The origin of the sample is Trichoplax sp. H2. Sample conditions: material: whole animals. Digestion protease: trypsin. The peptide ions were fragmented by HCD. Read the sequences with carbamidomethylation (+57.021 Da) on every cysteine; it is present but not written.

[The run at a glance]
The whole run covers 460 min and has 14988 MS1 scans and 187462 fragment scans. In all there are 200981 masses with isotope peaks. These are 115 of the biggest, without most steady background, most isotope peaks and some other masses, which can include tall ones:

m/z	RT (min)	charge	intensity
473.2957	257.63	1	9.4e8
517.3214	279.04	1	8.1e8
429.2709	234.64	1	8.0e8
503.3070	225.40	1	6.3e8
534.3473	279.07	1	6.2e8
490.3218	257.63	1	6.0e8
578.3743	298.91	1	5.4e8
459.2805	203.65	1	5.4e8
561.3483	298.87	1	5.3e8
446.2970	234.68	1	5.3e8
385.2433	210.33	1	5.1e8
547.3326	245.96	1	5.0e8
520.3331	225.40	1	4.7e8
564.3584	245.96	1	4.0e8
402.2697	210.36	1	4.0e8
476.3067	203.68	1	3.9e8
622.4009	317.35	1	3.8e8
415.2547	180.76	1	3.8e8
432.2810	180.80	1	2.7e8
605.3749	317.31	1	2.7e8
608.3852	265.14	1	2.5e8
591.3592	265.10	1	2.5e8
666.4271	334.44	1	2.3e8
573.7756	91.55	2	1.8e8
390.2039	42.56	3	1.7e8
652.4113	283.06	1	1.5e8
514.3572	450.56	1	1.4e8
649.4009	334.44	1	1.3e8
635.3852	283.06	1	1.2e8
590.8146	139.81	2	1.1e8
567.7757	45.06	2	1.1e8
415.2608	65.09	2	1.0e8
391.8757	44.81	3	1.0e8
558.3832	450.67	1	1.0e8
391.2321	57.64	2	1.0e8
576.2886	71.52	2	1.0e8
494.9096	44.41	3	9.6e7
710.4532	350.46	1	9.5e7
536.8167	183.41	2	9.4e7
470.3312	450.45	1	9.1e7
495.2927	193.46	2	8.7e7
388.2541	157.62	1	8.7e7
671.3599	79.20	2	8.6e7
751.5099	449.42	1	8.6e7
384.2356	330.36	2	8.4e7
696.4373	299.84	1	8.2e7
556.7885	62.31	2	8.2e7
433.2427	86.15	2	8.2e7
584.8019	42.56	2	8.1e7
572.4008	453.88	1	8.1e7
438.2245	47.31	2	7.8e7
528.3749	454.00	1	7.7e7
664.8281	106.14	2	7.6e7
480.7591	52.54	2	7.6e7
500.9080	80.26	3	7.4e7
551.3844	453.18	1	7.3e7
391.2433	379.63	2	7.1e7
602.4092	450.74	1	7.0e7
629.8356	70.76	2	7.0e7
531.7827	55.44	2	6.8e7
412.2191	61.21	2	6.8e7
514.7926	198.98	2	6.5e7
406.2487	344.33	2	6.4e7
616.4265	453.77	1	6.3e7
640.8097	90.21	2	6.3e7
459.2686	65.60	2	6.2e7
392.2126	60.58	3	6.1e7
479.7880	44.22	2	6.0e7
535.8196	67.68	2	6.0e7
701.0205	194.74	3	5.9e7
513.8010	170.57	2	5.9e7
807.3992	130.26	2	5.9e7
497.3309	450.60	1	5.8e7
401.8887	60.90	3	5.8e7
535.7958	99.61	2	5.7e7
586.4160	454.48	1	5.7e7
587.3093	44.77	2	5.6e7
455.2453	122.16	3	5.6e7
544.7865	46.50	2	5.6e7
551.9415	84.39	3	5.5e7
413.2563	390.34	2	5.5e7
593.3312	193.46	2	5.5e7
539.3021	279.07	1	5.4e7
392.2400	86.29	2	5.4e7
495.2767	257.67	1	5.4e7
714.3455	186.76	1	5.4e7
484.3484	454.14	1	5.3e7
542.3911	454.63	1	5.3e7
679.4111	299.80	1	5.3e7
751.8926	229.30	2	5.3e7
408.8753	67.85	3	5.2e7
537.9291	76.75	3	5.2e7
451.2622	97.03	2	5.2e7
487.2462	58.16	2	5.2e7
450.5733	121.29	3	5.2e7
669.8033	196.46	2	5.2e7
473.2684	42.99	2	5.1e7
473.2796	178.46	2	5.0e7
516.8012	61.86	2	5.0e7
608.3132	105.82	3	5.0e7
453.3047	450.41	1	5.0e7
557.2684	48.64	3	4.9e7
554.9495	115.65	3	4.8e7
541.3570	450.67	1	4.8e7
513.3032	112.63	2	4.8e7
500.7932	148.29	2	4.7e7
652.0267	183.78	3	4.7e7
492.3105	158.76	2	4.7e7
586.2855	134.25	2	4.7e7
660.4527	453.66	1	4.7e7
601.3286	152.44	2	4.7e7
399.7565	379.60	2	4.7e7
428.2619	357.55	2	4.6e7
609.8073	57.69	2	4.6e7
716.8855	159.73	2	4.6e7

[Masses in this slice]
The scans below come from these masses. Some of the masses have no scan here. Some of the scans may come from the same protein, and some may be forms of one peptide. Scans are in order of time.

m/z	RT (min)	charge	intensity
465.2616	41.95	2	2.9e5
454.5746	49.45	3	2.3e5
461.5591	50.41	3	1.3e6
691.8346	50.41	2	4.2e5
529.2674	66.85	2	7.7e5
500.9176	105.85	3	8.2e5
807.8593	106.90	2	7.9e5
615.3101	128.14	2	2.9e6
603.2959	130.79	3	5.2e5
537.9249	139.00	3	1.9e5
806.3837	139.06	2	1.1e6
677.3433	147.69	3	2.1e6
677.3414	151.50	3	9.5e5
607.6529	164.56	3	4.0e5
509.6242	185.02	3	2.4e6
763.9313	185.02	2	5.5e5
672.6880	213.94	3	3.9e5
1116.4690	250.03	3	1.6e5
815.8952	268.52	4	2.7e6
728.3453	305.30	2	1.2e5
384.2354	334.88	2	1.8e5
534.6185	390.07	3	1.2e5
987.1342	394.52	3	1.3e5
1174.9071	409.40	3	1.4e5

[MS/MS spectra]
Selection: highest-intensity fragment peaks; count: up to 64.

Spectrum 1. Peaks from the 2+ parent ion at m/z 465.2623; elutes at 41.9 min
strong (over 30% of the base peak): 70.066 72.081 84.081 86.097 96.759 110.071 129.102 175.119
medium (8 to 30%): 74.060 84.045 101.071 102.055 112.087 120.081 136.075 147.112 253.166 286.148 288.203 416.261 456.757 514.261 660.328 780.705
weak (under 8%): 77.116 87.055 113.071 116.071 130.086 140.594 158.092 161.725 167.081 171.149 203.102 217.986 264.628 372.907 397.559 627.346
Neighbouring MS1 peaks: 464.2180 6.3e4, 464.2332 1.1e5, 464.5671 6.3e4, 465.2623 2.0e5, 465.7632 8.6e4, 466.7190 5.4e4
Interpreted peaks: none made
First choice: no confident match

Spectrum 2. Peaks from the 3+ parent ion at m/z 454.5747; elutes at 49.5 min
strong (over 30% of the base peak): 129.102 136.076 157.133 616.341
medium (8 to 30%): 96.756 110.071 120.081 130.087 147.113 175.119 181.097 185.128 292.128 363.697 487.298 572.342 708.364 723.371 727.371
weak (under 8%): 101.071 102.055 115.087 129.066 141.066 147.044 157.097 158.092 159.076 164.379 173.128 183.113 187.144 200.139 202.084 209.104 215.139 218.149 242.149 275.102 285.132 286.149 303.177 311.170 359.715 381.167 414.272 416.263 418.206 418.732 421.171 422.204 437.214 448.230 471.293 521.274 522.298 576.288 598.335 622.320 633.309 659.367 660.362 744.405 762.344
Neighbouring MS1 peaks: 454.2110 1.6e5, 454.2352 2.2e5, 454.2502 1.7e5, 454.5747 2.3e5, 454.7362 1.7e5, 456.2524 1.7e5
Interpreted peaks: none made
First choice: no peptide assigned

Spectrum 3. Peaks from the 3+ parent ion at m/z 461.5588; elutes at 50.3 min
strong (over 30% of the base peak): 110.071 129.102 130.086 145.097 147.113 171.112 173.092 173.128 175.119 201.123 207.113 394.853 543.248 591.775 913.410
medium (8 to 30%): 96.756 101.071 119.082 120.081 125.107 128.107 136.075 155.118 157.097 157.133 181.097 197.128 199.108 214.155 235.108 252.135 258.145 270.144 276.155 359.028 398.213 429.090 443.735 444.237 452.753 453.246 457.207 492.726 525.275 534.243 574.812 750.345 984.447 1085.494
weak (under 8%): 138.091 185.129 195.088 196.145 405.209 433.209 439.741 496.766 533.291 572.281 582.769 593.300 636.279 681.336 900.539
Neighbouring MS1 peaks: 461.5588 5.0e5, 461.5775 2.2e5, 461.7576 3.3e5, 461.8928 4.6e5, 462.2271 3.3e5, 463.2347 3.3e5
Interpreted peaks: 147.11 y1 | 276.16 y2 | 533.29 y4 | 750.35 y6 | 913.41 y7 | 457.21 y7^2+ | 984.45 y8 | 492.73 y8^2+ | 1085.49 y9 | 543.25 y9^2+ | 591.78 y10^2+ | 394.85 y10^3+ | 201.12 b2 | 129.10 y1-18 | 130.09 y1-17 | 258.15 y2-18 | 534.24 y9-18^2+ | 582.77 y10-18^2+ | 173.13 a2 | 252.14 internal PTA-18 | 270.14 internal PTA | 433.21 internal PTAY | 136.08 immonium Y
First choice: LSPTAYGCKEEK, 99%

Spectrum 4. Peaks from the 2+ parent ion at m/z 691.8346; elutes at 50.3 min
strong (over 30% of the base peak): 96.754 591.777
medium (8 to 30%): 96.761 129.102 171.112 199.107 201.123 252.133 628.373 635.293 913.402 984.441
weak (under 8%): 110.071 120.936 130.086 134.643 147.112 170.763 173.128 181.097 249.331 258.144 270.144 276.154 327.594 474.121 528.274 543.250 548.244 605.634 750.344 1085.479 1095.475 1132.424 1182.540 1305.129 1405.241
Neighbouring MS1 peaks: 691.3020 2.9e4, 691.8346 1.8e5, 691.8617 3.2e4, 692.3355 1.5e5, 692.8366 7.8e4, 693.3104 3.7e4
The same neutral mass as scan 3, in a different charge state and at about the same time. The peaks in common include that scan's y1, y2, y6, y7, y8, y9, y9^2+ and y10^2+.
Interpreted peaks: 147.11 y1 | 276.15 y2 | 750.34 y6 | 913.40 y7 | 984.44 y8 | 1085.48 y9 | 543.25 y9^2+ | 1182.54 y10 | 591.78 y10^2+ | 635.29 y11^2+ | 201.12 b2 | 129.10 y1-18 | 130.09 y1-17 | 258.14 y2-18 | 173.13 a2 | 171.11 internal PT-28 | 181.10 internal PT-18 | 199.11 internal PT | 252.13 internal PTA-18 | 270.14 internal PTA
First choice: LSPTAYGCKEEK, 99%

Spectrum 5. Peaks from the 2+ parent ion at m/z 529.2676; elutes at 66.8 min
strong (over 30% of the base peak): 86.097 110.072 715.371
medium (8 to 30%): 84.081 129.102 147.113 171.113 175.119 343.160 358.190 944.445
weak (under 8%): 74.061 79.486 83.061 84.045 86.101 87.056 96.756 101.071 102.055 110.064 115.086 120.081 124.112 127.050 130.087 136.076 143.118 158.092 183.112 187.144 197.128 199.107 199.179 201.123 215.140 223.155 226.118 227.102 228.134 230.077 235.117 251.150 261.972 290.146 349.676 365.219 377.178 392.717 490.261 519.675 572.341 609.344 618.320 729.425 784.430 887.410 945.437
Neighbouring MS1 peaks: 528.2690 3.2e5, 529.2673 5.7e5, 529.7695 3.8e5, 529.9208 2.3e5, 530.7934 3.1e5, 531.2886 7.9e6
Interpreted peaks: 175.12 y1 | 290.15 y2 | 377.18 y3 | 490.26 y4 | 618.32 y5 | 715.37 y6 | 358.19 y6^2+ | 944.45 y9 | 171.11 b2 | 228.13 b3 | 343.16 b4 | 158.09 y1-17 | 349.68 y6-17^2+ | 143.12 a2 | 183.11 internal LS-18 | 201.12 internal LS | 226.12 internal PQ | 230.08 internal GGD | 84.05 immonium Q-17 | 86.10 immonium L/I | 101.07 immonium Q
First choice: IGGDPQLSDR, 99%

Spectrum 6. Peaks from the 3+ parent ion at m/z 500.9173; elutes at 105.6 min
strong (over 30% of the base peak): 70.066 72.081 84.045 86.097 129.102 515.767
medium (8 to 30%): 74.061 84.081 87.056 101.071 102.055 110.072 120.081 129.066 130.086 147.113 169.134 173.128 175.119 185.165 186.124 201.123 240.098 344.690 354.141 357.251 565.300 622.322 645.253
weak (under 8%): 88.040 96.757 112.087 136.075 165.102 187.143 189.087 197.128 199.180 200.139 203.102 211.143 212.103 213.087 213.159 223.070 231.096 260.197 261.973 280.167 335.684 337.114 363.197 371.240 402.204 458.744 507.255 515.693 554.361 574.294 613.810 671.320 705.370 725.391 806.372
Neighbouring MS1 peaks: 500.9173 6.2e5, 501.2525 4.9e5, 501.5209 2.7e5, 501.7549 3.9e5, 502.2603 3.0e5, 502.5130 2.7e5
Interpreted peaks: 175.12 y1 | 280.17 y4^2+ | 344.69 y5^2+ | 402.20 y6^2+ | 458.74 y7^2+ | 515.77 y8^2+ | 565.30 y9^2+ | 622.32 y10^2+ | 335.68 y5-18^2+ | 507.26 y8-17^2+ | 613.81 y10-17^2+ | 240.10 b2-18 | 354.14 b3-18 | 102.06 a1 | 72.08 immonium V | 84.05 immonium E-18 | 86.10 immonium L/I | 87.06 immonium N | 88.04 immonium D | 101.07 immonium Q | 112.09 immonium R-17
First choice: EQNVNLDELRDR, 99%

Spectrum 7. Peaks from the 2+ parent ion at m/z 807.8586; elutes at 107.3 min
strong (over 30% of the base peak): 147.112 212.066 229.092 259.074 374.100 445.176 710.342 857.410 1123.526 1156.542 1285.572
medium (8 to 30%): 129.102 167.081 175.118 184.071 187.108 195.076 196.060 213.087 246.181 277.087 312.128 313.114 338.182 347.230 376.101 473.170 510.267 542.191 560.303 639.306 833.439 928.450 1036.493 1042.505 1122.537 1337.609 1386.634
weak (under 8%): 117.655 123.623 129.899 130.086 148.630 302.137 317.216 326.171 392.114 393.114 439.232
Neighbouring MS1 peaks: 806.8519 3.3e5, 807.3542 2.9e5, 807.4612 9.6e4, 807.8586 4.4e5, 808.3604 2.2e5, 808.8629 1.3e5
Interpreted peaks: none made
First choice: unidentified

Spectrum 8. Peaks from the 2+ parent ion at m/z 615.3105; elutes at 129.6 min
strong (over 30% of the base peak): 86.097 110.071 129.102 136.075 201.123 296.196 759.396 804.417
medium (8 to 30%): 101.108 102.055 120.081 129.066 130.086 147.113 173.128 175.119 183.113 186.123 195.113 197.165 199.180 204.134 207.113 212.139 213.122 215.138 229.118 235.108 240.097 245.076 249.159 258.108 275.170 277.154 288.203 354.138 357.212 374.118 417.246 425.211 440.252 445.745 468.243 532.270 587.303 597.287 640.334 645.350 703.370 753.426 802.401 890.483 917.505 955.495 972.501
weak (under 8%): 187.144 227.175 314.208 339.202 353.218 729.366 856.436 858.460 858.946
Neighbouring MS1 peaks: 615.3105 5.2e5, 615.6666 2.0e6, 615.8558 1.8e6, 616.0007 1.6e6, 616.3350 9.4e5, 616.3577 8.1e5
Interpreted peaks: 175.12 y1 | 288.20 y2 | 417.25 y3 | 532.27 y4 | 645.35 y5 | 759.40 y6 | 858.46 y7 | 972.50 y8 | 258.11 b2 | 955.50 y8-17 | 240.10 b2-18 | 354.14 b3-18 | 102.06 a1 | 86.10 immonium L/I
First choice: EQNVNLDELR, 99%
Looks chimeric with: KLDEEVAAVHLDHLGAK (3+), giving 147.11 y1 | 275.17 y3 | 357.21 b3 | 640.33 y6 | 753.43 y7 | 856.44 b8 | 890.48 y8

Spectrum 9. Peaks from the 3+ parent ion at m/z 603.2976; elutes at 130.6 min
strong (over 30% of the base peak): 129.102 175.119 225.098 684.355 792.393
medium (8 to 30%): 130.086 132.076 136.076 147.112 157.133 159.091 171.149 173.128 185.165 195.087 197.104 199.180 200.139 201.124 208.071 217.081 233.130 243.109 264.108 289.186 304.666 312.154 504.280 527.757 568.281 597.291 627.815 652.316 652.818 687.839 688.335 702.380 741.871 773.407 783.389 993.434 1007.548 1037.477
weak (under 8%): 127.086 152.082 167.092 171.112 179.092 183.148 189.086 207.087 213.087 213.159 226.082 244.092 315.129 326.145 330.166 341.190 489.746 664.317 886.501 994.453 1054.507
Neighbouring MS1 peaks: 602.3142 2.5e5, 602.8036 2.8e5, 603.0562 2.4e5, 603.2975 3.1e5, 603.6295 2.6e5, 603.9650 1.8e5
Interpreted peaks: 175.12 y1 | 304.67 y4^2+ | 1054.51 y8 | 527.76 y8^2+ | 627.82 y10^2+ | 684.36 y11^2+ | 741.87 y12^2+ | 792.39 y13^2+ | 225.10 b2 | 326.15 b3 | 1037.48 y8-17 | 568.28 y9-18^2+ | 783.39 y13-18^2+ | 207.09 b2-18 | 197.10 a2 | 597.29 prec-18^3+ | 173.13 internal TV-28 | 189.09 internal TD-28 | 201.12 internal TV | 217.08 internal TD | 312.15 internal TDI-18 | 330.17 internal TDI | 136.08 immonium Y
First choice: SHTDITVPSFDNYRR, 99%

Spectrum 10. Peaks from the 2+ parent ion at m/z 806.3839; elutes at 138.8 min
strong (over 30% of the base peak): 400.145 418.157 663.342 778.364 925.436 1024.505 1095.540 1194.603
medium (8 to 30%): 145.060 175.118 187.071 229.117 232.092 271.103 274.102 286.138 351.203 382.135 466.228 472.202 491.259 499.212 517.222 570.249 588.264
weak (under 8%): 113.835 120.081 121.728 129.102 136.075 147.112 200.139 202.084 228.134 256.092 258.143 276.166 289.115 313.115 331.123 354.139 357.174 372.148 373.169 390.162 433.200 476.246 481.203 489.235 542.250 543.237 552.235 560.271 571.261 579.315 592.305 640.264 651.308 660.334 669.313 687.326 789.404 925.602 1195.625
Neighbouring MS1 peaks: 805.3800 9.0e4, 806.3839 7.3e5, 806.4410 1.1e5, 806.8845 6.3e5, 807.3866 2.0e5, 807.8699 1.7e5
Interpreted peaks: 175.12 y1 | 276.17 y2 | 491.26 y4 | 592.31 y5 | 663.34 y6 | 778.36 y7 | 925.44 y8 | 1024.51 y9 | 1095.54 y10 | 1194.60 y11 | 145.06 b2 | 232.09 b3 | 289.12 b4 | 418.16 b5 | 517.22 b6 | 588.26 b7 | 687.33 b8 | 271.10 b4-18 | 400.15 b5-18 | 499.21 b6-18 | 570.25 b7-18 | 669.31 b8-18 | 390.16 a5 | 187.07 internal GE | 202.08 internal GSG | 229.12 internal EV | 256.09 internal SGE-18 | 274.10 internal SGE | 286.14 internal GEV | 331.12 internal GSGE | 357.17 internal GEVA | 373.17 internal SGEV | 120.08 immonium F
First choice: SGSGEVAVFDATNTTR, 99%

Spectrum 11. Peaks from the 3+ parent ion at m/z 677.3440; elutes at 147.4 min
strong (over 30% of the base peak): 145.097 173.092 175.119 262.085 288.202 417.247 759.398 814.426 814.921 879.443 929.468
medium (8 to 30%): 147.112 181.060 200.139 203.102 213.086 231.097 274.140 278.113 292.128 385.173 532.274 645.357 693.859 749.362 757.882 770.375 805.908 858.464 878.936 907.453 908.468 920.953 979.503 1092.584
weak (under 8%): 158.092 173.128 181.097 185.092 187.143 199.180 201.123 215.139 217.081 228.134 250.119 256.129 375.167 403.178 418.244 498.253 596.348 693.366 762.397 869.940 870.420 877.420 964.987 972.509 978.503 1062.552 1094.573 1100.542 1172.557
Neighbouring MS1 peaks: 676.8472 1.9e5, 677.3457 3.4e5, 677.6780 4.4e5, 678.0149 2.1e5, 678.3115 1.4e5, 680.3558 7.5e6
Relative to scan 8, this peptide measures about 800.40 Da heavier. Shared peaks include scan 8's y1, y2, y3, y4, y5, y6, y7 and y8.
Interpreted peaks: 175.12 y1 | 288.20 y2 | 417.25 y3 | 532.27 y4 | 645.36 y5 | 759.40 y6 | 858.46 y7 | 972.51 y8 | 693.37 y11^2+ | 757.88 y12^2+ | 814.43 y13^2+ | 878.94 y14^2+ | 929.47 y15^2+ | 964.99 y16^2+ | 173.09 b2 | 274.14 b3 | 403.18 b4 | 1172.56 b10 | 158.09 y1-17 | 749.36 y12-17^2+ | 805.91 y13-17^2+ | 869.94 y14-18^2+ | 870.42 y14-17^2+ | 920.95 y15-17^2+ | 256.13 b3-18 | 385.17 b4-18 | 498.25 b5-18 | 145.10 a2 | 200.14 internal NL-28 | 203.10 internal TE-28 | 213.09 internal TE-18 | 228.13 internal NL | 231.10 internal TE | 814.92 y13^2+ iso1 | 879.44 y14^2+ iso1
First choice: TATEIEREQNVNLDELR, 99%

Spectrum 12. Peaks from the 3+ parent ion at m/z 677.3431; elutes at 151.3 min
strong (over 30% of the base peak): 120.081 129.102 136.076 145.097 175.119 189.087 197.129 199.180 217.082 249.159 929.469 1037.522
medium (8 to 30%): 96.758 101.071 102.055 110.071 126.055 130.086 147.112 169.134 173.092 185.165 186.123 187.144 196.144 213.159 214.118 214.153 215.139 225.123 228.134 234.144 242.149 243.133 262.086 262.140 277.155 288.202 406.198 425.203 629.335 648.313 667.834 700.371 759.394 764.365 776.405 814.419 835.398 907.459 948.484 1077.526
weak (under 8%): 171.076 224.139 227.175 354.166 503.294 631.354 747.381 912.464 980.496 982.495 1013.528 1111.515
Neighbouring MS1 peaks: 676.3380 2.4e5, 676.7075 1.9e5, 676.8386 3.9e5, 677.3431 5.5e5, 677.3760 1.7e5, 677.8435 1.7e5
The same precursor as scan 11, but 4 min later. Recurring here: that scan's b2, y1, y2, y6, y13^2+ and y15^2+.
Interpreted peaks: 175.12 y1 | 288.20 y2 | 759.39 y6 | 814.42 y13^2+ | 929.47 y15^2+ | 173.09 b2 | 145.10 a2 | 101.07 immonium Q | 102.06 immonium E
First choice: TATEIEREQNVNLDELR, 90%

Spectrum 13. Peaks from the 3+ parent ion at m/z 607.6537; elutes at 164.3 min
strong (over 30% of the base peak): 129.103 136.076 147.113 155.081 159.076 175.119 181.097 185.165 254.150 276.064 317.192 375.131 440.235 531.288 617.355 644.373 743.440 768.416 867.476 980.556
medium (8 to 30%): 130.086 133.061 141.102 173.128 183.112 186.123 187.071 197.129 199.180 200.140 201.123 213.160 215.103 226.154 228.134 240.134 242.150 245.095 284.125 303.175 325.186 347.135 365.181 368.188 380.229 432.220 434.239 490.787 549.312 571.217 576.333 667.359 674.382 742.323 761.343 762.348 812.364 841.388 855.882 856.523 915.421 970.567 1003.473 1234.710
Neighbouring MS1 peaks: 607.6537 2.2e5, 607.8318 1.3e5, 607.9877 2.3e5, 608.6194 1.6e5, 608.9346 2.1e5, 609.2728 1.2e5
Interpreted peaks: none made
First choice: unknown

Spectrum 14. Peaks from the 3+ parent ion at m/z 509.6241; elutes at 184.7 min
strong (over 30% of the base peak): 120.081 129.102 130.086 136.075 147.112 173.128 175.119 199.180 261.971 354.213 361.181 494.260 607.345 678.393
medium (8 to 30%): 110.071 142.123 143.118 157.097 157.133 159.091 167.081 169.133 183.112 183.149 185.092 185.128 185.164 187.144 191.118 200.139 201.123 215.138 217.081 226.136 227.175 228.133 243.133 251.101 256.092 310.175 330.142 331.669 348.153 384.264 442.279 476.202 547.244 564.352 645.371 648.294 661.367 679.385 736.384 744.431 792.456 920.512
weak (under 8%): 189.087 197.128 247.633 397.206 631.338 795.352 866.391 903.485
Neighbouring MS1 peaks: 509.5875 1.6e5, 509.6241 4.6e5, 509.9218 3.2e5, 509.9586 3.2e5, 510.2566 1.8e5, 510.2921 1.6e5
Interpreted peaks: 147.11 y1 | 310.18 y2 | 397.21 y3 | 494.26 y4 | 247.63 y4^2+ | 607.35 y5 | 736.38 y6 | 354.21 b4 | 226.14 b5^2+ | 564.35 b6 | 678.39 b7 | 920.51 b9 | 129.10 y1-18 | 130.09 y1-17 | 661.37 b7-17 | 903.49 b9-17 | 330.14 internal PSY-18 | 348.15 internal PSY | 136.08 immonium Y
First choice: KGPAPLNLEIPSYK, 99%

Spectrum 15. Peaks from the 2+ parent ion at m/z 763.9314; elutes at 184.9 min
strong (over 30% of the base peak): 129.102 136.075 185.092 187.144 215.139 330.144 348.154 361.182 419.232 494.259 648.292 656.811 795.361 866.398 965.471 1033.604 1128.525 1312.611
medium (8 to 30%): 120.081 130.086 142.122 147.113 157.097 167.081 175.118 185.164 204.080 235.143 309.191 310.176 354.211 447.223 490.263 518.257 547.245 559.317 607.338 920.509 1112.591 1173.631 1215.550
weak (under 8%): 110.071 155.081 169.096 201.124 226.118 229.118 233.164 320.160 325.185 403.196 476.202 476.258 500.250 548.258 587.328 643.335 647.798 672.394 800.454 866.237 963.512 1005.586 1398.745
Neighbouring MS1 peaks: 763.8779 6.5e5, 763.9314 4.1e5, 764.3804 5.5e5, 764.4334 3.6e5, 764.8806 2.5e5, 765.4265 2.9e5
Same neutral mass as scan 14, at another charge and at about the same time. The peaks in common include scan 14's b4, b9, y1, y2, y4 and y5.
Interpreted peaks: 147.11 y1 | 310.18 y2 | 494.26 y4 | 607.34 y5 | 963.51 y8 | 1173.63 y10 | 587.33 y10^2+ | 1398.75 y13 | 354.21 b4 | 920.51 b9 | 1033.60 b10 | 129.10 y1-18 | 130.09 y1-17 | 476.26 y4-18 | 169.10 b2-17 | 226.12 internal GPA | 325.19 internal PLN | 330.14 internal PSY-18 | 348.15 internal PSY | 136.08 immonium Y
First choice: KGPAPLNLEIPSYK, 99%
Looks chimeric with: ITPSYVAFTADGER (2+), giving 175.12 y1 | 215.14 b2 | 361.18 y3 | 547.25 y5 | 648.29 y6 | 795.36 y7 | 866.40 y8 | 965.47 y9 | 1128.53 y10 | 1312.61 y12

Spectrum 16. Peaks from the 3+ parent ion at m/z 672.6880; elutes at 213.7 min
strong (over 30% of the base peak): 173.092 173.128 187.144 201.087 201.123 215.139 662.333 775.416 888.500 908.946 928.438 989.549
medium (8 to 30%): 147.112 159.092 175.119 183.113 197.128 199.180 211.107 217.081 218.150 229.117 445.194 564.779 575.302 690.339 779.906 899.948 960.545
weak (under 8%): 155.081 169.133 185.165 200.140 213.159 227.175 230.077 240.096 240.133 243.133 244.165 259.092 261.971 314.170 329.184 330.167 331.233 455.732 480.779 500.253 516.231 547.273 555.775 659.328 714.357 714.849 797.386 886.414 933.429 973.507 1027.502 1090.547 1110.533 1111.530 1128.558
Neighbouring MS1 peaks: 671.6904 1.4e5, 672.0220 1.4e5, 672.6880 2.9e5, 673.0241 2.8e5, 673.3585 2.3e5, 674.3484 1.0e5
Interpreted peaks: none made
First choice: no confident match

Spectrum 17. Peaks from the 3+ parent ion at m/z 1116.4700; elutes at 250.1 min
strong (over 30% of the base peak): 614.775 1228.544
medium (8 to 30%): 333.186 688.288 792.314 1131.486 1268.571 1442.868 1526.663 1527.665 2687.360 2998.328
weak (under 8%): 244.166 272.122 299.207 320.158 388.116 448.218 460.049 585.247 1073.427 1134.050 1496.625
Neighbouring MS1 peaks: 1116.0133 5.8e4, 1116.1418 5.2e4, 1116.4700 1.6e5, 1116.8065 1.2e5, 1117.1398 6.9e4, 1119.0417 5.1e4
Interpreted peaks: none made
First choice: none found

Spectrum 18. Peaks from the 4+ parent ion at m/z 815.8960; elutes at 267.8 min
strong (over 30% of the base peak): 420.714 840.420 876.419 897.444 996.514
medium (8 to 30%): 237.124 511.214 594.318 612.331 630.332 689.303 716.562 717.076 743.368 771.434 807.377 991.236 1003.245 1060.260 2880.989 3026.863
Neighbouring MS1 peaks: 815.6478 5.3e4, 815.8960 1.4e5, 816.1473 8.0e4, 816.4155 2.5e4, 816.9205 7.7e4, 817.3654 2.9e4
Interpreted peaks: none made
First choice: unknown

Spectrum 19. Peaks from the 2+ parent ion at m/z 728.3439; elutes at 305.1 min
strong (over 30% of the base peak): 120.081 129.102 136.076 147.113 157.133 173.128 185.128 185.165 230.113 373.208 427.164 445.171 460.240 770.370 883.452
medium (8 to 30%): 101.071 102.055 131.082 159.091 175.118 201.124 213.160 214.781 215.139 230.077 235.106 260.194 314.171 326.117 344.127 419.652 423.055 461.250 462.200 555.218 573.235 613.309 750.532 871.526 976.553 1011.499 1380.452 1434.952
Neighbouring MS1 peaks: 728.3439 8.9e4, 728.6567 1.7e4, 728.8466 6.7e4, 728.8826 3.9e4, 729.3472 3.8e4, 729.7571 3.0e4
Interpreted peaks: none made
First choice: unassigned

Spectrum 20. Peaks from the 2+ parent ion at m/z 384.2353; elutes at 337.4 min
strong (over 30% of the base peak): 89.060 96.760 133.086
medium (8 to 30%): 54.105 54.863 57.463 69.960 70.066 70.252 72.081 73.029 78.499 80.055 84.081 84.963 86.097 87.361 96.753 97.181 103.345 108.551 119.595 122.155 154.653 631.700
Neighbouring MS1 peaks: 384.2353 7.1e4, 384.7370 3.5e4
Interpreted peaks: none made
First choice: no reliable match

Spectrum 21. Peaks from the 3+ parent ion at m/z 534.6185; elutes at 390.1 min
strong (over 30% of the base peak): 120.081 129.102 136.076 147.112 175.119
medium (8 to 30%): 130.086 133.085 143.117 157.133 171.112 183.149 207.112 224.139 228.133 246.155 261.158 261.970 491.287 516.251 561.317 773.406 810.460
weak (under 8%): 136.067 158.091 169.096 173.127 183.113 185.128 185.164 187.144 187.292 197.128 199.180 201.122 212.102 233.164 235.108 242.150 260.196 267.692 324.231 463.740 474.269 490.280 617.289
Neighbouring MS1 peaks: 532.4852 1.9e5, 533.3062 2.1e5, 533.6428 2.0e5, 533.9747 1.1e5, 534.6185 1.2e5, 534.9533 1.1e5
Interpreted peaks: none made
First choice: no confident match

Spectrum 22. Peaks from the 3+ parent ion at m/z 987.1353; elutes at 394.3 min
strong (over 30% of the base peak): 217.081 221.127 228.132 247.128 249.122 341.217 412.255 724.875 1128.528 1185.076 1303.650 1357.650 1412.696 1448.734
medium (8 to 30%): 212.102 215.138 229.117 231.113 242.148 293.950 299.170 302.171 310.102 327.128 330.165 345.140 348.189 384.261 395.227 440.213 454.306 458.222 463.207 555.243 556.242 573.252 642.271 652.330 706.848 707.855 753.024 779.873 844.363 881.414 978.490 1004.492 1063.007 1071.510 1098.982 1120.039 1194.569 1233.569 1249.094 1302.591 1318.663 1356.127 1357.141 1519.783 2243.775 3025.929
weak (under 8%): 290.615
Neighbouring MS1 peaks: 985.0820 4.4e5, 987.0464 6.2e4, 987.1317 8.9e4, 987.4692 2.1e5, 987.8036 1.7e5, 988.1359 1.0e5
Interpreted peaks: 247.13 y2 | 463.21 y4 | 1356.13 y25^2+ | 249.12 b2 | 1412.70 b13 | 706.85 b13^2+ | 1071.51 b20^2+ | 1128.53 b21^2+ | 1185.08 b22^2+ | 1249.09 b23^2+ | 1357.14 b25^2+ | 229.12 y2-18 | 573.25 y5-18 | 231.11 b2-18 | 221.13 a2 | 327.13 internal QTD-18 | 330.17 internal SIE | 345.14 internal QTD | 458.22 internal LQTD | 1357.65 b25^2+ iso1
First choice: FTFGVDAVSTHHIPSIESSENLQTDLD, 90%

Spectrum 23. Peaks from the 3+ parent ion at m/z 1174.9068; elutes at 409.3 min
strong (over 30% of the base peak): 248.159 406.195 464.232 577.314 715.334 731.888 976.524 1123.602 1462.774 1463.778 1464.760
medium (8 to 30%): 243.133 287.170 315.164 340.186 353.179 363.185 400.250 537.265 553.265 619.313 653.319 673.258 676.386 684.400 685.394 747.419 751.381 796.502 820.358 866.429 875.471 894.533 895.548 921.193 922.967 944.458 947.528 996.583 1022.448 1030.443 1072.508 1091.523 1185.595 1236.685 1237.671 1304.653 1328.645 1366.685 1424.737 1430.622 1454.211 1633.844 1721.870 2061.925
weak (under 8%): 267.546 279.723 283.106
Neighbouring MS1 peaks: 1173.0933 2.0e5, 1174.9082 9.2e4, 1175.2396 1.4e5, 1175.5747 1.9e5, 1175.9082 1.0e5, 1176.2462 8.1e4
Interpreted peaks: 248.16 y2 | 363.19 y3 | 464.23 y4 | 577.31 y5 | 676.39 y6 | 747.42 y7 | 875.47 y8 | 976.52 y9 | 1123.60 y10 | 1236.69 y11 | 1462.77 y13 | 731.89 y13^2+ | 1633.84 y15 | 400.25 b4 | 1072.51 b10 | 1185.60 b11 | 715.33 b13^2+ | 1022.45 b19-17^2+ | 243.13 internal EI | 287.17 internal TGK | 340.19 internal PEI | 1463.78 y13 iso1
First choice: ITGKPTTDEEIEDMLESGNPEIFTQAVITDTK, 99%

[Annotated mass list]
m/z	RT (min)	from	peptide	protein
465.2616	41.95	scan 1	unlabelled	-
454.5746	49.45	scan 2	unlabelled	-
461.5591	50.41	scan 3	LSPTAYGCKEEK	6-phosphofructo-2-kinase domain-containing protein (B3RUK6)
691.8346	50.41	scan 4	LSPTAYGCKEEK	6-phosphofructo-2-kinase domain-containing protein (B3RUK6)
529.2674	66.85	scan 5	IGGDPQLSDR	6-phosphofructo-2-kinase domain-containing protein (B3RUK6)
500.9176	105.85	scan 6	EQNVNLDELRDR	Cytochrome b-c1 complex subunit Rieske, mitochondrial (B3RVC6)
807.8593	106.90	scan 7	unlabelled	-
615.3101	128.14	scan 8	EQNVNLDELR	Cytochrome b-c1 complex subunit Rieske, mitochondrial (B3RVC6)
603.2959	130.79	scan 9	SHTDITVPSFDNYRR	Cytochrome b-c1 complex subunit Rieske, mitochondrial (B3RVC6)
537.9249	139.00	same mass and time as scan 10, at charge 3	SGSGEVAVFDATNTTR	6-phosphofructo-2-kinase domain-containing protein (B3RUK6)
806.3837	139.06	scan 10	SGSGEVAVFDATNTTR	6-phosphofructo-2-kinase domain-containing protein (B3RUK6)
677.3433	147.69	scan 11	TATEIEREQNVNLDELR	Cytochrome b-c1 complex subunit Rieske, mitochondrial (B3RVC6)
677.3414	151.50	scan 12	TATEIEREQNVNLDELR	Cytochrome b-c1 complex subunit Rieske, mitochondrial (B3RVC6)
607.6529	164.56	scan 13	unlabelled	-
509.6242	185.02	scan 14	KGPAPLNLEIPSYK	Cytochrome b-c1 complex subunit Rieske, mitochondrial (B3RVC6)
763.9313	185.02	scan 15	KGPAPLNLEIPSYK	Cytochrome b-c1 complex subunit Rieske, mitochondrial (B3RVC6)
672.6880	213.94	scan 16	unlabelled	-
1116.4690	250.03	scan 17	unlabelled	-
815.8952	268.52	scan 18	unlabelled	-
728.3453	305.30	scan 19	unlabelled	-
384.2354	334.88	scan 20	unlabelled	-
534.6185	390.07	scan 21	unlabelled	-
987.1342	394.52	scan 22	FTFGVDAVSTHHIPSIESSENLQTDLD	6-phosphofructo-2-kinase domain-containing protein (B3RUK6)
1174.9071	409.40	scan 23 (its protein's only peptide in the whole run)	ITGKPTTDEEIEDMLESGNPEIFTQAVITDTK	Syntaxin 1.1 (B3S4L6) (rests on one peptide)

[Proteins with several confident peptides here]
- Scans 3, 4, 5, 10 and 22: 4 peptides of 6-phosphofructo-2-kinase domain-containing protein (TRIADDRAFT_37504, B3RUK6, Trichoplax adhaerens). These scans cover residues 115-130, 263-272 and 423-461 of its 461 residues.
- Scans 6, 8, 9, 11, 12, 14 and 15: 5 peptides of Cytochrome b-c1 complex subunit Rieske, mitochondrial (TRIADDRAFT_24746, B3RVC6, Trichoplax adhaerens). These scans cover residues 7-21, 107-125 and 178-191 of its 201 residues.